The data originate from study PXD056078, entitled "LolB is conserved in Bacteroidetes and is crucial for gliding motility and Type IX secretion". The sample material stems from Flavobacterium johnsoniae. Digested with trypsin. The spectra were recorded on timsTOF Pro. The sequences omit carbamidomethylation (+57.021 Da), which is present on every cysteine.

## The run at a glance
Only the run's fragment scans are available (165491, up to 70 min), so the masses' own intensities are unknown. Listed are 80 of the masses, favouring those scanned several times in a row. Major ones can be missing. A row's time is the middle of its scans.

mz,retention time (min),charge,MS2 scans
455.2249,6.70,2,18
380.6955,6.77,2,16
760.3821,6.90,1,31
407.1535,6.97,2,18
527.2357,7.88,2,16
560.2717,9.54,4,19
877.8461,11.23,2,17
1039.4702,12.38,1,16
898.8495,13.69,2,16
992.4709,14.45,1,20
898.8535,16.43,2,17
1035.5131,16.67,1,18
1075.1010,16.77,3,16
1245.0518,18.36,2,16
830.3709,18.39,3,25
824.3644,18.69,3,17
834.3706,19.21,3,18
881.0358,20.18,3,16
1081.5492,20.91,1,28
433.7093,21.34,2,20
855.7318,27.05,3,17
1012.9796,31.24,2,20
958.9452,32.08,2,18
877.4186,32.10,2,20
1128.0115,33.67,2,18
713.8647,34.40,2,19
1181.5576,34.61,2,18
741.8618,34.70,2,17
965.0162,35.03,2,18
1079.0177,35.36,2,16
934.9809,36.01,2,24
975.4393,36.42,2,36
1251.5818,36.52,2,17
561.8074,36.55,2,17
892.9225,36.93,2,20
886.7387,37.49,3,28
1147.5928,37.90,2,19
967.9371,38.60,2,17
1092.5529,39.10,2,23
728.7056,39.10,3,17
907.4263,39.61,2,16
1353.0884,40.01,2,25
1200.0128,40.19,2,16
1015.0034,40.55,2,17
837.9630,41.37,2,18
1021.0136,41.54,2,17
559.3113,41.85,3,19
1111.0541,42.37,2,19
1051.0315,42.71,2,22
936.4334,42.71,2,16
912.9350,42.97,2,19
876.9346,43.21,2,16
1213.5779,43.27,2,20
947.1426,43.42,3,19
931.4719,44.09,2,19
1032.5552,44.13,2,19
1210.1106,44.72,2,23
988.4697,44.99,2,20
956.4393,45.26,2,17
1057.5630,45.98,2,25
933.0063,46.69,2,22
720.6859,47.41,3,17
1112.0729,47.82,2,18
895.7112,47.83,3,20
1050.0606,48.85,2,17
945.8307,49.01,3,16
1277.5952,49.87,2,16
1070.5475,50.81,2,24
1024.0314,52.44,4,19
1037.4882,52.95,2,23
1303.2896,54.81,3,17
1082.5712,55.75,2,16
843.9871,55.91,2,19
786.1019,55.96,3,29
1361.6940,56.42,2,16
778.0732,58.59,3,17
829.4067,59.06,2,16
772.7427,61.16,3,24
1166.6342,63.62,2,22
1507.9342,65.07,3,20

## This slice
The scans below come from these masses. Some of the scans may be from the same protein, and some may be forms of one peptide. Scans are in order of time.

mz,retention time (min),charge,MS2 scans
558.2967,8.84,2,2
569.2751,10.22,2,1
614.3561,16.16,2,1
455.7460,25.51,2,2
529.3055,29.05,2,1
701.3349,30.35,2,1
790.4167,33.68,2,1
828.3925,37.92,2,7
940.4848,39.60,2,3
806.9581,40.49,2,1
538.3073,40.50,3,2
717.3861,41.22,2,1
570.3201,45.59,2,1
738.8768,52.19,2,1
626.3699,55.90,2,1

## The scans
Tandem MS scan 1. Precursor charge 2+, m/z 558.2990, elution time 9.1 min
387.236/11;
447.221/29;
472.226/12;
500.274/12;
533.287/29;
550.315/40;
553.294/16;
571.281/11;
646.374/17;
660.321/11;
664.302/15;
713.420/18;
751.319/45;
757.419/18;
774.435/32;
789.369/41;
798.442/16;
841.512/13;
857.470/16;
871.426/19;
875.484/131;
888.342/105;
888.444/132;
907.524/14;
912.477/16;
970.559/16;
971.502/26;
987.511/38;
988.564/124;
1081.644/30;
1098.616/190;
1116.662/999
Peptide candidates:
  KVVENVENGK (confidence 90%)
Interpreted peaks:
888.444	y8
789.369	y7
987.511	y9
447.221	y4
871.426	y8-NH3
798.442	b7
553.294	b5-NH3
912.477	b8
660.321	y6

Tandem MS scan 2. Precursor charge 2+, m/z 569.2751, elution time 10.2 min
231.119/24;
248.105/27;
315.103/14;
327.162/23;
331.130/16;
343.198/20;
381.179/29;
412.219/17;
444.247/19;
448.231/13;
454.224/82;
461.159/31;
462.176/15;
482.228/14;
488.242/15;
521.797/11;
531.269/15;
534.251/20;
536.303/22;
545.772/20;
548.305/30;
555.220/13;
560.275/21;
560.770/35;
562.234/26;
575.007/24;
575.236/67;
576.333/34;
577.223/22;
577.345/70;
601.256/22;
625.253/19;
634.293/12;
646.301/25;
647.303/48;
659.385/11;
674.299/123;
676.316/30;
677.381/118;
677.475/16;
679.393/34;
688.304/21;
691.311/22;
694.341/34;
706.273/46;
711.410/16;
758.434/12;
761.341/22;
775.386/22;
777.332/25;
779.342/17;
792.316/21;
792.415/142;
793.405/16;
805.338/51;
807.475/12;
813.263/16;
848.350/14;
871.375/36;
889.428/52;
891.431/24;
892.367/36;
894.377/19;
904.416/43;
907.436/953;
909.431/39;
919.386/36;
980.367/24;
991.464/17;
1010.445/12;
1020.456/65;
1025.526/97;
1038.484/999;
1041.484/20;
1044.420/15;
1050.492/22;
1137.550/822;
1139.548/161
Peptide candidates:
  VMDDTKDVSK (confidence 99%)
Interpreted peaks:
1038.484	y9
907.436	y8
1137.550	p
792.415	y7
677.381	y6
454.224	y8++
1020.456	y9-H2O
889.428	y8-H2O
805.338	b7
904.416	b8
560.770	p-NH3++
576.333	y5
231.119	b2
775.386	y7-NH3
560.275	p-H2O++
343.198	int(KDV)
444.247	int(TKDV)
659.385	y6-H2O

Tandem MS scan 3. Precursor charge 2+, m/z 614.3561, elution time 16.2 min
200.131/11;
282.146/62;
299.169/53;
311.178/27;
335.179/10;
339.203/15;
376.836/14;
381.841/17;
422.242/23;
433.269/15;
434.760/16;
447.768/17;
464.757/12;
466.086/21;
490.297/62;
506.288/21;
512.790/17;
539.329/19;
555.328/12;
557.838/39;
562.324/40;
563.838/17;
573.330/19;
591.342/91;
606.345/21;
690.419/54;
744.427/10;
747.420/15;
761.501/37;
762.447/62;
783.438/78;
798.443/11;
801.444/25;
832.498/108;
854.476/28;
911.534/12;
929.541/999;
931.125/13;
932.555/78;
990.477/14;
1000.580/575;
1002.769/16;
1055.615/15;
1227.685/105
Peptide candidates:
  LNALSAGAEIIR (confidence 60%)
Interpreted peaks:
929.541	y9
1000.580	y10
282.146	b3-NH3
299.169	b3
911.534	y9-H2O
798.443	y8-H2O

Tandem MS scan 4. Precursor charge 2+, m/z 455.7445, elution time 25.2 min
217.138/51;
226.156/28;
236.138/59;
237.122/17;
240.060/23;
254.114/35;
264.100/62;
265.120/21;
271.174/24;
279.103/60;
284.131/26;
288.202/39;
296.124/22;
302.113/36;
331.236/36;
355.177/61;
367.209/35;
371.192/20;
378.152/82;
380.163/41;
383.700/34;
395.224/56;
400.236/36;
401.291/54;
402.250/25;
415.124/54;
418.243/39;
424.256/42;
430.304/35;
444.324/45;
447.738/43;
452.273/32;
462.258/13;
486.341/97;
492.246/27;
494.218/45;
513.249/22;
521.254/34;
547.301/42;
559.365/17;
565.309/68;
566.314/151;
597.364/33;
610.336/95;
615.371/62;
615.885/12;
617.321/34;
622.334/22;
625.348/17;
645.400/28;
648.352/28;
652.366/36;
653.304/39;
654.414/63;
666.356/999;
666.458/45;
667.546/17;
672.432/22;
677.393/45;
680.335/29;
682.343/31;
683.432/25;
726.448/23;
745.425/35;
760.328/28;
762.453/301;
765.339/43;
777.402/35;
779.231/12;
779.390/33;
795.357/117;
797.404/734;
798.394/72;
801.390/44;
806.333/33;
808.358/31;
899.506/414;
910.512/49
Peptide candidates:
  IMTYNIR (confidence 95%)
Interpreted peaks:
666.356	y5
797.404	y6
565.309	y4
217.138	a2
547.301	y4-H2O
288.202	y2
779.390	y6-H2O
648.352	y5-H2O
492.246	int(TYNI)
402.250	y3
271.174	y2-NH3

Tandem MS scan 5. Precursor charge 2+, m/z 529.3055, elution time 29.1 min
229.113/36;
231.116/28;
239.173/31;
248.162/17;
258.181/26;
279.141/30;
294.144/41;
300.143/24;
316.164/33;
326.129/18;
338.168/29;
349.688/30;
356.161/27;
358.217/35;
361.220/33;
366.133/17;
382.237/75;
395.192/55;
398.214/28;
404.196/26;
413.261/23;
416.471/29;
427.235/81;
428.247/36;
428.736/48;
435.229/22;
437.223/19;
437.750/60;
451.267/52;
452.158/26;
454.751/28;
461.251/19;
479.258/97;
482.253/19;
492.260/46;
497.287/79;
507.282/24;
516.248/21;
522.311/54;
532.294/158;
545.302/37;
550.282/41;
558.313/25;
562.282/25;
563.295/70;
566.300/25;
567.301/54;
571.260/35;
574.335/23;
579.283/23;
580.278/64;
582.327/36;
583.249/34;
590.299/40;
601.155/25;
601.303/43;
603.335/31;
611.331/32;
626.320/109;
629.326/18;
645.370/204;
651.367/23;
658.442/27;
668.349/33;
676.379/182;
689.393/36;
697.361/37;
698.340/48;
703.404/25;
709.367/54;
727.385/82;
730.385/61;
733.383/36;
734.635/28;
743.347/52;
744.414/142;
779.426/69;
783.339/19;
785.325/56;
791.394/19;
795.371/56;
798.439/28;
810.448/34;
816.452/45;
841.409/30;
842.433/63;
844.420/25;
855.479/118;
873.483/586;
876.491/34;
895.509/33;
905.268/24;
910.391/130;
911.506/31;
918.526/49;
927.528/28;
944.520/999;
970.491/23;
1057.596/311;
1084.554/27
Peptide candidates:
  IAEVLHFTK (confidence 95%)
Interpreted peaks:
944.520	y8
873.483	y7
645.370	y5
532.294	y4
855.479	y7-H2O
479.258	int(EVLH)
497.287	int(VLHF)
428.736	y7-NH3++
428.247	y7-H2O++
810.448	b7
911.506	b8
248.162	y2

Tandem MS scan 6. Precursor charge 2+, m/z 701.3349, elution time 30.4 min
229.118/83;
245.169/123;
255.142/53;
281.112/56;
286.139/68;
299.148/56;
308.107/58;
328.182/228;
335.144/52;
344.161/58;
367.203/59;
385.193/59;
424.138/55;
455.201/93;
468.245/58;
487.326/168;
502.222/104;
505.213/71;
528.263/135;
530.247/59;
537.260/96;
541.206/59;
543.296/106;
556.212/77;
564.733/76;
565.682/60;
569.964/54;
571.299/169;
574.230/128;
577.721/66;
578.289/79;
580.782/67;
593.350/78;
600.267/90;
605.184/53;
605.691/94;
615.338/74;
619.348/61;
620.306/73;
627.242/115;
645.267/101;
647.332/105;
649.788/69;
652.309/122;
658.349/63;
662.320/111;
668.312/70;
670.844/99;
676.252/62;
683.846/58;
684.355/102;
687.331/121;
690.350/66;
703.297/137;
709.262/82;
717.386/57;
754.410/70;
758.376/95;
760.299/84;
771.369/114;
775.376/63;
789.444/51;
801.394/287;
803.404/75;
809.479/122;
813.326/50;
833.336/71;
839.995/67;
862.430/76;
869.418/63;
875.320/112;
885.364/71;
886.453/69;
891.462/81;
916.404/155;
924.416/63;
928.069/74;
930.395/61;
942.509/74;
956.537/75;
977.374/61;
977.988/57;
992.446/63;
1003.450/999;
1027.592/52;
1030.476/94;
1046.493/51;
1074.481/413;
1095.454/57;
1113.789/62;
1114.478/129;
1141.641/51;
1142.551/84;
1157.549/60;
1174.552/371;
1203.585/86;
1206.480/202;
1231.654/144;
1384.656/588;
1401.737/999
Peptide candidates:
  LDVASDGENAWPK (confidence 90%)
Interpreted peaks:
1003.450	y9
1074.481	y10
801.394	y7
328.182	b3
916.404	y8
502.222	y9++
229.118	b2
286.139	int(DVA)
468.245	b5-H2O

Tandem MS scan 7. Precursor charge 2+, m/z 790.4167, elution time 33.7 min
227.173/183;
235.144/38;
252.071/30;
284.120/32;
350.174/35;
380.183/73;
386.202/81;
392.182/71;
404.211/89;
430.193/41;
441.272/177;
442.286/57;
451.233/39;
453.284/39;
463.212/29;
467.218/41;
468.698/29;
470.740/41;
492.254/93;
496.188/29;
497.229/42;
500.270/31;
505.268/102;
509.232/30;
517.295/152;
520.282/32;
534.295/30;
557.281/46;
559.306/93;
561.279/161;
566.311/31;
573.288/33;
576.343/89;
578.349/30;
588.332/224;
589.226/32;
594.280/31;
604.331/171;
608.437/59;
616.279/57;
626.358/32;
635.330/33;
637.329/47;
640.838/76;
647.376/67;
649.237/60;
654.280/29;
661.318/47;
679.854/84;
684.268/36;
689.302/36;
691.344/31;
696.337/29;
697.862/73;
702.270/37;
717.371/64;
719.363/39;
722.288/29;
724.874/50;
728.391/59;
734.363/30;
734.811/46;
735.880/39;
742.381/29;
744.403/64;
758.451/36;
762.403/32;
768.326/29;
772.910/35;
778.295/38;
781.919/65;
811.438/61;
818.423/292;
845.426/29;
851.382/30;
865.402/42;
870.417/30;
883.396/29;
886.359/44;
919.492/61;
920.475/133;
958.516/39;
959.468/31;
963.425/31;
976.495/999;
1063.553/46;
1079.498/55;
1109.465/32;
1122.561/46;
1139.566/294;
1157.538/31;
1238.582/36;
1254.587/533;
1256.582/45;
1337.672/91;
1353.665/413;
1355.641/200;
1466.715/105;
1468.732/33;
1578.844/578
Peptide candidates:
  IIVDYGTTEALEQK (confidence 99%)
Interpreted peaks:
976.495	y9
1254.587	y11
1353.665	y12
1139.566	y10
818.423	y7
588.332	y5
227.173	b2
441.272	b4
604.331	b5
561.279	y10-H2O++
517.295	y4
1466.715	y13
404.211	y3
386.202	y3-H2O
717.371	y6
744.403	b7-H2O
724.874	y13-H2O++
451.233	y8-H2O++
762.403	b7
959.468	y9-NH3
500.270	y4-NH3
845.426	b8-H2O

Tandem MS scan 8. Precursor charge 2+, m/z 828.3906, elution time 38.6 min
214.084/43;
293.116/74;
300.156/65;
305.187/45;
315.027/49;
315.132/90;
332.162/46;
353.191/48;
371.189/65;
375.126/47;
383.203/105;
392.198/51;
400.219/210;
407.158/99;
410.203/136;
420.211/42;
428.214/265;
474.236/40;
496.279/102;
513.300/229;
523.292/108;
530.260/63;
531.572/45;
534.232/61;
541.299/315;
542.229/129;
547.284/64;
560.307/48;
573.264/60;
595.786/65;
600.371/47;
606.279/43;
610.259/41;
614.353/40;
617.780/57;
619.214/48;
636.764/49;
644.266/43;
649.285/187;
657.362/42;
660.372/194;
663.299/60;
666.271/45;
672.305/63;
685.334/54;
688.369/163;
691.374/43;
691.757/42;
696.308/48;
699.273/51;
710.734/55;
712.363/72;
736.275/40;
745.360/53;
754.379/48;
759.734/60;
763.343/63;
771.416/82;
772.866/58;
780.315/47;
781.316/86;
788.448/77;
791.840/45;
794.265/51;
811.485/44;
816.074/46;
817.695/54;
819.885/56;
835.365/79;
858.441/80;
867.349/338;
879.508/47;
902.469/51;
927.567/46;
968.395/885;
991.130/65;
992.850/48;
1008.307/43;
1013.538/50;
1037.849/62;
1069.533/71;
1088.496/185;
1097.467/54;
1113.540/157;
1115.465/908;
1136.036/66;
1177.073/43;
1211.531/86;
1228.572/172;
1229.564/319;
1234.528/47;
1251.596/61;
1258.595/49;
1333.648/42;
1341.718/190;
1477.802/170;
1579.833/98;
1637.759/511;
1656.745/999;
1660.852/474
Peptide candidates:
  GAGEILFTSMDNDGTK (confidence 99%)
Interpreted peaks:
1115.465	y10
968.395	y9
867.349	y8
541.299	b6
428.214	b5
400.219	a5
660.372	a7
649.285	y6
1228.572	y11
688.369	b7
410.203	b5-H2O
523.292	b6-H2O
315.132	b4
1211.531	y11-NH3
771.416	b8-H2O
858.441	b9-H2O
300.156	int(GEI)
819.885	p-NH3++
1097.467	y10-H2O
780.315	y7
305.187	y3
420.211	y4

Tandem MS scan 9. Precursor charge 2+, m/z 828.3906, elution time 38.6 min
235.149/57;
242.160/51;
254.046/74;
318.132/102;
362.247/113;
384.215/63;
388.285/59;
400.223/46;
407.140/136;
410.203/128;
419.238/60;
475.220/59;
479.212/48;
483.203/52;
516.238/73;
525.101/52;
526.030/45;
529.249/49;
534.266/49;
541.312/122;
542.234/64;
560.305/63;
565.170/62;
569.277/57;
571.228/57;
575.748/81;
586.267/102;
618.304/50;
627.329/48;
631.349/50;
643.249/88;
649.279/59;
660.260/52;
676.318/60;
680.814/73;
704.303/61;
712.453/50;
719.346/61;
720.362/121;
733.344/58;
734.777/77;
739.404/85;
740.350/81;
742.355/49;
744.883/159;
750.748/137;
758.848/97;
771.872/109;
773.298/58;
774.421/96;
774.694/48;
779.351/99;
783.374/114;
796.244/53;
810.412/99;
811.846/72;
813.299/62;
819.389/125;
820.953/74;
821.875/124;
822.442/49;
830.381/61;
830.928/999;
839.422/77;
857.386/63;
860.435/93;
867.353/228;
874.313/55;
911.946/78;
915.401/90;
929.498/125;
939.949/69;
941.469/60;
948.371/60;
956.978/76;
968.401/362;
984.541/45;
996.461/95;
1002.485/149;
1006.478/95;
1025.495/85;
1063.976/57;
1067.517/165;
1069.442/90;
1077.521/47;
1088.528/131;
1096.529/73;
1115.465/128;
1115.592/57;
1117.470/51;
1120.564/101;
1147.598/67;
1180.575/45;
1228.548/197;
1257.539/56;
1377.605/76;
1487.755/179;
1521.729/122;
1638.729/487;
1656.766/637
Same precursor as scan 8 and at about the same time. The peaks in common include that scan's y6, y8, y9, y10 and y11.
Peptide candidates:
  GAGEILFTSMDNDGTK (confidence 90%)
Interpreted peaks:
968.401	y9
867.353	y8
1228.548	y11
410.203	b5-H2O
1115.465	y10
516.238	y5-H2O
649.279	y6

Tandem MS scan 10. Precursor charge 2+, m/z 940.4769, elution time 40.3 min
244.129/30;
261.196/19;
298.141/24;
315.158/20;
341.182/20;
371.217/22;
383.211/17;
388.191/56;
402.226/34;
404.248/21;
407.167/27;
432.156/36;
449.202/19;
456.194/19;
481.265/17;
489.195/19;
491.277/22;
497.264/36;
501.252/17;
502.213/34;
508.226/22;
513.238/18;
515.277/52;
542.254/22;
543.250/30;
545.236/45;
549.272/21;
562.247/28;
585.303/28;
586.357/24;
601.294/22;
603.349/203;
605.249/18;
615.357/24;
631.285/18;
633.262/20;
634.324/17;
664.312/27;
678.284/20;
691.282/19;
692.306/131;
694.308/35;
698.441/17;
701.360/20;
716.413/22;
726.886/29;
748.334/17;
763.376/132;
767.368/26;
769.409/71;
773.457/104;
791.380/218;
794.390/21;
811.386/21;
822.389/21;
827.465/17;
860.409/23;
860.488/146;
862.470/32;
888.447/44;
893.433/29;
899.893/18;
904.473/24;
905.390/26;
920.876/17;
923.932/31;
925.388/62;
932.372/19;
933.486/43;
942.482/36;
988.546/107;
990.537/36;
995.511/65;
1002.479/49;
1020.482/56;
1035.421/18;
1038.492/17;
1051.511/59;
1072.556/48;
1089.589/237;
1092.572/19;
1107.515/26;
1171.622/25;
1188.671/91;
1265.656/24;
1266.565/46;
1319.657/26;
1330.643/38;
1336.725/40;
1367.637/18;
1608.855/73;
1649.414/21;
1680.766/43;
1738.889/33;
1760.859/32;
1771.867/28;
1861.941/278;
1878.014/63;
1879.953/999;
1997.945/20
Peptide candidates:
  AAELCFVTQSGLSQQIK (confidence 98%)
Interpreted peaks:
1089.589	y10
791.380	b7
603.349	y5
860.488	y8
692.306	b6
988.546	y9
773.457	y7
1188.671	y11
1608.855	y14
1020.482	b9
1002.479	b9-H2O
1072.556	y10-NH3
545.236	b5
244.129	a3
664.312	a6
1107.515	b10
1171.622	y11-NH3
508.226	int(CFVT)

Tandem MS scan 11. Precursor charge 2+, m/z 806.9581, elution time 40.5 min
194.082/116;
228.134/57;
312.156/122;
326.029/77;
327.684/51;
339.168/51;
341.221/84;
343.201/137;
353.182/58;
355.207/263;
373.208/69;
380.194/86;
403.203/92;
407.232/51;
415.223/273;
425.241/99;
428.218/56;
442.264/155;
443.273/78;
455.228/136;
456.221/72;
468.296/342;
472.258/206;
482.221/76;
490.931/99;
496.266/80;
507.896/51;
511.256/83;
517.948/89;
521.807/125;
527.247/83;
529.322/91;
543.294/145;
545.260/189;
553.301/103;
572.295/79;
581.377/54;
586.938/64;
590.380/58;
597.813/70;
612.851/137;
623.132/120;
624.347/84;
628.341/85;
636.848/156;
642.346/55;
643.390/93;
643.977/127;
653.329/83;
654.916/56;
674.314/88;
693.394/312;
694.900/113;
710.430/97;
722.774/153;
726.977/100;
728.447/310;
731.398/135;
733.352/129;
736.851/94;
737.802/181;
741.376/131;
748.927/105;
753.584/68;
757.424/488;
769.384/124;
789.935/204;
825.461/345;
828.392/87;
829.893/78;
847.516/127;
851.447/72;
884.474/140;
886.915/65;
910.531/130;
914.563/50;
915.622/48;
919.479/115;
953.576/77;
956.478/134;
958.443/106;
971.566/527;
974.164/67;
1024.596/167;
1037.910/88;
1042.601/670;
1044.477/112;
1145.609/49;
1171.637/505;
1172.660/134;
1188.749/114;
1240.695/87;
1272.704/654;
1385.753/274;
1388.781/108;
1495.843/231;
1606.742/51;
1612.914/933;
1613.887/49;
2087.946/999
Peptide candidates:
  VQLTEAGSVFLIHAK (confidence 99%)
Interpreted peaks:
1612.914	p
1042.601	y10
1272.704	y12
971.566	y9
1171.637	y11
757.424	y14++
468.296	y4
693.394	y13++
728.447	y6
1385.753	y13
355.207	y3
1495.843	y14-H2O
1024.596	y10-H2O
636.848	y12++
442.264	b4
521.807	y10++
769.384	b8-NH3
553.301	b5-H2O
425.241	b4-NH3
1240.695	b12-H2O
628.341	y12-NH3++
624.347	b6-H2O
341.221	b3
228.134	b2
642.346	b6
581.377	y5
914.563	y8
1145.609	b11

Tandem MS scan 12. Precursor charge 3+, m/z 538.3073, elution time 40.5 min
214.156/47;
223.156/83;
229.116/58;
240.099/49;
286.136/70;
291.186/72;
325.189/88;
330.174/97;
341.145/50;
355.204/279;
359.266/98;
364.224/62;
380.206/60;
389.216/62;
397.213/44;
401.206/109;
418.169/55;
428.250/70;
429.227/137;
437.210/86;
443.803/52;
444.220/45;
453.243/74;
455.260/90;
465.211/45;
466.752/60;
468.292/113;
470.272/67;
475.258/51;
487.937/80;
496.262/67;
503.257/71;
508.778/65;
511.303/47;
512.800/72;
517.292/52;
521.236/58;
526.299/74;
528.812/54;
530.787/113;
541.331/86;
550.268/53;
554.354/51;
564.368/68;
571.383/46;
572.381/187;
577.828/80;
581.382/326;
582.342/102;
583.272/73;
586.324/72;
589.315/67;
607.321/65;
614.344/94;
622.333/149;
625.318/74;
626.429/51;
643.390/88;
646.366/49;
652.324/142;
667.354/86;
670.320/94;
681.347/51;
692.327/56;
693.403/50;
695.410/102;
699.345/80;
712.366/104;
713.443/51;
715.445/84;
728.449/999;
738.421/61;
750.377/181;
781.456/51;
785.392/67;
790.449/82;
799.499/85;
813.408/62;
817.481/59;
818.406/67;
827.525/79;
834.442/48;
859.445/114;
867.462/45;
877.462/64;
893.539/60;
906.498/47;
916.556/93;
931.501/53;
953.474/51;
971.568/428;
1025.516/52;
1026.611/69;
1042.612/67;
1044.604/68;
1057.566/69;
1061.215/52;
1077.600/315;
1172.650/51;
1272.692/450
Same neutral mass as scan 11, in a different charge state and at about the same time. Shared peaks include that scan's y3, y4, y5, y6, y9, y10, y12 and y13++.
Peptide candidates:
  VQLTEAGSVFLIHAK (confidence 99%)
Interpreted peaks:
728.449	y6
1272.692	y12
971.568	y9
581.382	y5
355.204	y3
468.292	y4
827.525	y7
625.318	b6-NH3
512.800	y10-H2O++
586.324	y11++
1042.612	y10
681.347	b7-H2O
693.403	y13++
511.303	int(FLIH)
867.462	b9-H2O

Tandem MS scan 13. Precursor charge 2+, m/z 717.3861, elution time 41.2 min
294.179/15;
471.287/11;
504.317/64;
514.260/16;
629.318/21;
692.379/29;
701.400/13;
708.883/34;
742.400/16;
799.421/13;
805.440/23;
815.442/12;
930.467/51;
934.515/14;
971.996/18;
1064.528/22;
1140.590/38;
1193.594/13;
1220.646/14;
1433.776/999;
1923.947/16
Peptide candidates:
  KLEEELGMPLFK (confidence 99%)
Interpreted peaks:
1433.776	p
504.317	y4
930.467	b8
1140.590	b10
708.883	p-NH3++
692.379	y6
629.318	b5
514.260	b9++
742.400	b6
294.179	y2
934.515	y8
799.421	b7

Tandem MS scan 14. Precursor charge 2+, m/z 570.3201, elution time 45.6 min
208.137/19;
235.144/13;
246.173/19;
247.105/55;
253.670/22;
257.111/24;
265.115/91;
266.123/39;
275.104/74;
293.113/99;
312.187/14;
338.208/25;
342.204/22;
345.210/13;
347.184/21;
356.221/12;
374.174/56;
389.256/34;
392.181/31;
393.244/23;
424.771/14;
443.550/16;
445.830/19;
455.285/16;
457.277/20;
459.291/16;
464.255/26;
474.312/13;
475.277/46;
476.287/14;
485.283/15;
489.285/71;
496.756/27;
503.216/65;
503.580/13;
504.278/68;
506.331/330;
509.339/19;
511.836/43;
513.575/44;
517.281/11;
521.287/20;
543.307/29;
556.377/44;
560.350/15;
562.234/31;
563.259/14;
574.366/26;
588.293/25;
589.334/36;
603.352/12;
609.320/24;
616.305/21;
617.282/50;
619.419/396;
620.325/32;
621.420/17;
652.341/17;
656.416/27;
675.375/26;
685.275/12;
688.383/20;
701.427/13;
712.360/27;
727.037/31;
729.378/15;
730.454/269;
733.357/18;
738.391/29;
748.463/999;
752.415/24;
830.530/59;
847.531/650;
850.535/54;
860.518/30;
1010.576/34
Peptide candidates:
  EYVEILFVK (confidence 99%)
Interpreted peaks:
748.463	y6
847.531	y7
619.419	y5
506.331	y4
730.454	y6-H2O
293.113	b2
265.115	a2
275.104	b2-H2O
503.216	b4-H2O
374.174	b3-H2O
1010.576	y8
392.181	b3
393.244	y3
342.204	int(VEI)
253.670	y4++
616.305	b5-H2O
455.285	int(VEIL)
729.378	b6-H2O

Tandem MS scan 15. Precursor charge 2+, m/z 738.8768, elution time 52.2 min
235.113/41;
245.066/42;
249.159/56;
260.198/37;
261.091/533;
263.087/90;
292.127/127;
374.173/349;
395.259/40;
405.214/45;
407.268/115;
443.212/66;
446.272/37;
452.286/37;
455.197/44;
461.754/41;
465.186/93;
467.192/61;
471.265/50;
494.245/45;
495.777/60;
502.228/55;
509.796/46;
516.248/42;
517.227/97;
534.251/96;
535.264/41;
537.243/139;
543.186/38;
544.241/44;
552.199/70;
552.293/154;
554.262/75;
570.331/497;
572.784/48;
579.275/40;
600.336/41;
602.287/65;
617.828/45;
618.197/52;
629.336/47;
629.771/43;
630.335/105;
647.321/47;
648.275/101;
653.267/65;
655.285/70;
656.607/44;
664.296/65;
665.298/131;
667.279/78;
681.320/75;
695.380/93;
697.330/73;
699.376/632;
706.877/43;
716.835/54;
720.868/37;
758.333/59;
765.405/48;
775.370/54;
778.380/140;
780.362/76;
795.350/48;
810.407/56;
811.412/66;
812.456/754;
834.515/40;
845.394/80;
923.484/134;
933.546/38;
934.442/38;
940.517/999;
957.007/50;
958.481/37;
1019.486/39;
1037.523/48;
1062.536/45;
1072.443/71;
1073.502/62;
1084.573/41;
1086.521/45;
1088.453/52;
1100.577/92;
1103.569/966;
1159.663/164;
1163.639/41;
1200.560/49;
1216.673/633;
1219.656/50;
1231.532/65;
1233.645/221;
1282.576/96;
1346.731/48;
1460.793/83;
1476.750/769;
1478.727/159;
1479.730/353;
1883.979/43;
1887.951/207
Peptide candidates:
  MEIYQLEYFIK (confidence 99%)
Interpreted peaks:
940.517	y7
1103.569	y8
1476.750	p
812.456	y6
1216.673	y9
699.376	y5
261.091	b2
570.331	y4
374.173	b3
552.293	y8++
778.380	b6
537.243	b4
923.484	y7-NH3
665.298	b5
407.268	y3
648.275	b5-NH3
405.214	int(IYQ)
461.754	y7-H2O++
260.198	y2

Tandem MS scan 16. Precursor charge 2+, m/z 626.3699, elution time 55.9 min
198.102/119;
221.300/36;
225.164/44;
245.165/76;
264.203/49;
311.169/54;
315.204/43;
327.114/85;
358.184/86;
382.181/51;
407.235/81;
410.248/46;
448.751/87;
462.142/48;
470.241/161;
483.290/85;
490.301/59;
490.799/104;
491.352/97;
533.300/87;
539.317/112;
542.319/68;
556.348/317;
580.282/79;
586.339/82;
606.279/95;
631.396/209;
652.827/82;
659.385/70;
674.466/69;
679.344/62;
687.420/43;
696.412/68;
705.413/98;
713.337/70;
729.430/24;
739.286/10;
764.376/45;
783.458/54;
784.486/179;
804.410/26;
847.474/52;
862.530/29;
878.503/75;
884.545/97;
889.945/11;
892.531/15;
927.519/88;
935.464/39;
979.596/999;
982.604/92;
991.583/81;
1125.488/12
Peptide candidates: unidentified

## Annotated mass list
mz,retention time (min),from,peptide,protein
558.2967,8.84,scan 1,KVVENVENGK,"Transcriptional regulator, LysR family (A5FKF4)"
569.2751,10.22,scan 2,VMDDTKDVSK,Endonuclease/exonuclease/phosphatase (A5FJM3)
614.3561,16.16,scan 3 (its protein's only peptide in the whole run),LNALSAGAEIIR (uncertain),"Methionine synthase (B12-independent) (A5FD64), if the peptide is right (rests on one peptide)"
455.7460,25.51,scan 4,IMTYNIR,Endonuclease/exonuclease/phosphatase (A5FJM3)
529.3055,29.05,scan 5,IAEVLHFTK,"Transcriptional regulator, LysR family (A5FKF4)"
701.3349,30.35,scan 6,LDVASDGENAWPK,Endonuclease/exonuclease/phosphatase (A5FJM3)
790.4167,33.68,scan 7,IIVDYGTTEALEQK,"Transcriptional regulator, LysR family (A5FKF4)"
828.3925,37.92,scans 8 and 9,GAGEILFTSMDNDGTK,hisF
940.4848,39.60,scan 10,AAELCFVTQSGLSQQIK,"Transcriptional regulator, LysR family (A5FKF4)"
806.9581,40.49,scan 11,VQLTEAGSVFLIHAK,"Transcriptional regulator, LysR family (A5FKF4)"
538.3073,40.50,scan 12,VQLTEAGSVFLIHAK,"Transcriptional regulator, LysR family (A5FKF4)"
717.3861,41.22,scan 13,KLEEELGMPLFK,"Transcriptional regulator, LysR family (A5FKF4)"
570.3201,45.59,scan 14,EYVEILFVK,"Transcriptional regulator, LysR family (A5FKF4)"
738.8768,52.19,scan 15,MEIYQLEYFIK,"Transcriptional regulator, LysR family (A5FKF4)"
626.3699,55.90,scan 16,unassigned,-

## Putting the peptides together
- Scans 1, 5, 7, 10, 11, 12, 13, 14 and 15: 8 peptides of Transcriptional regulator, LysR family (Fjoh_1282, A5FKF4). These scans cover residues 1-49, 55-79, 121-134 and 202-210 of its 293 residues.
- Scans 2, 4 and 6: 3 peptides of Endonuclease/exonuclease/phosphatase (Fjoh_1565, A5FJM3). These scans cover residues 27-46 and 208-217 of its 279 residues.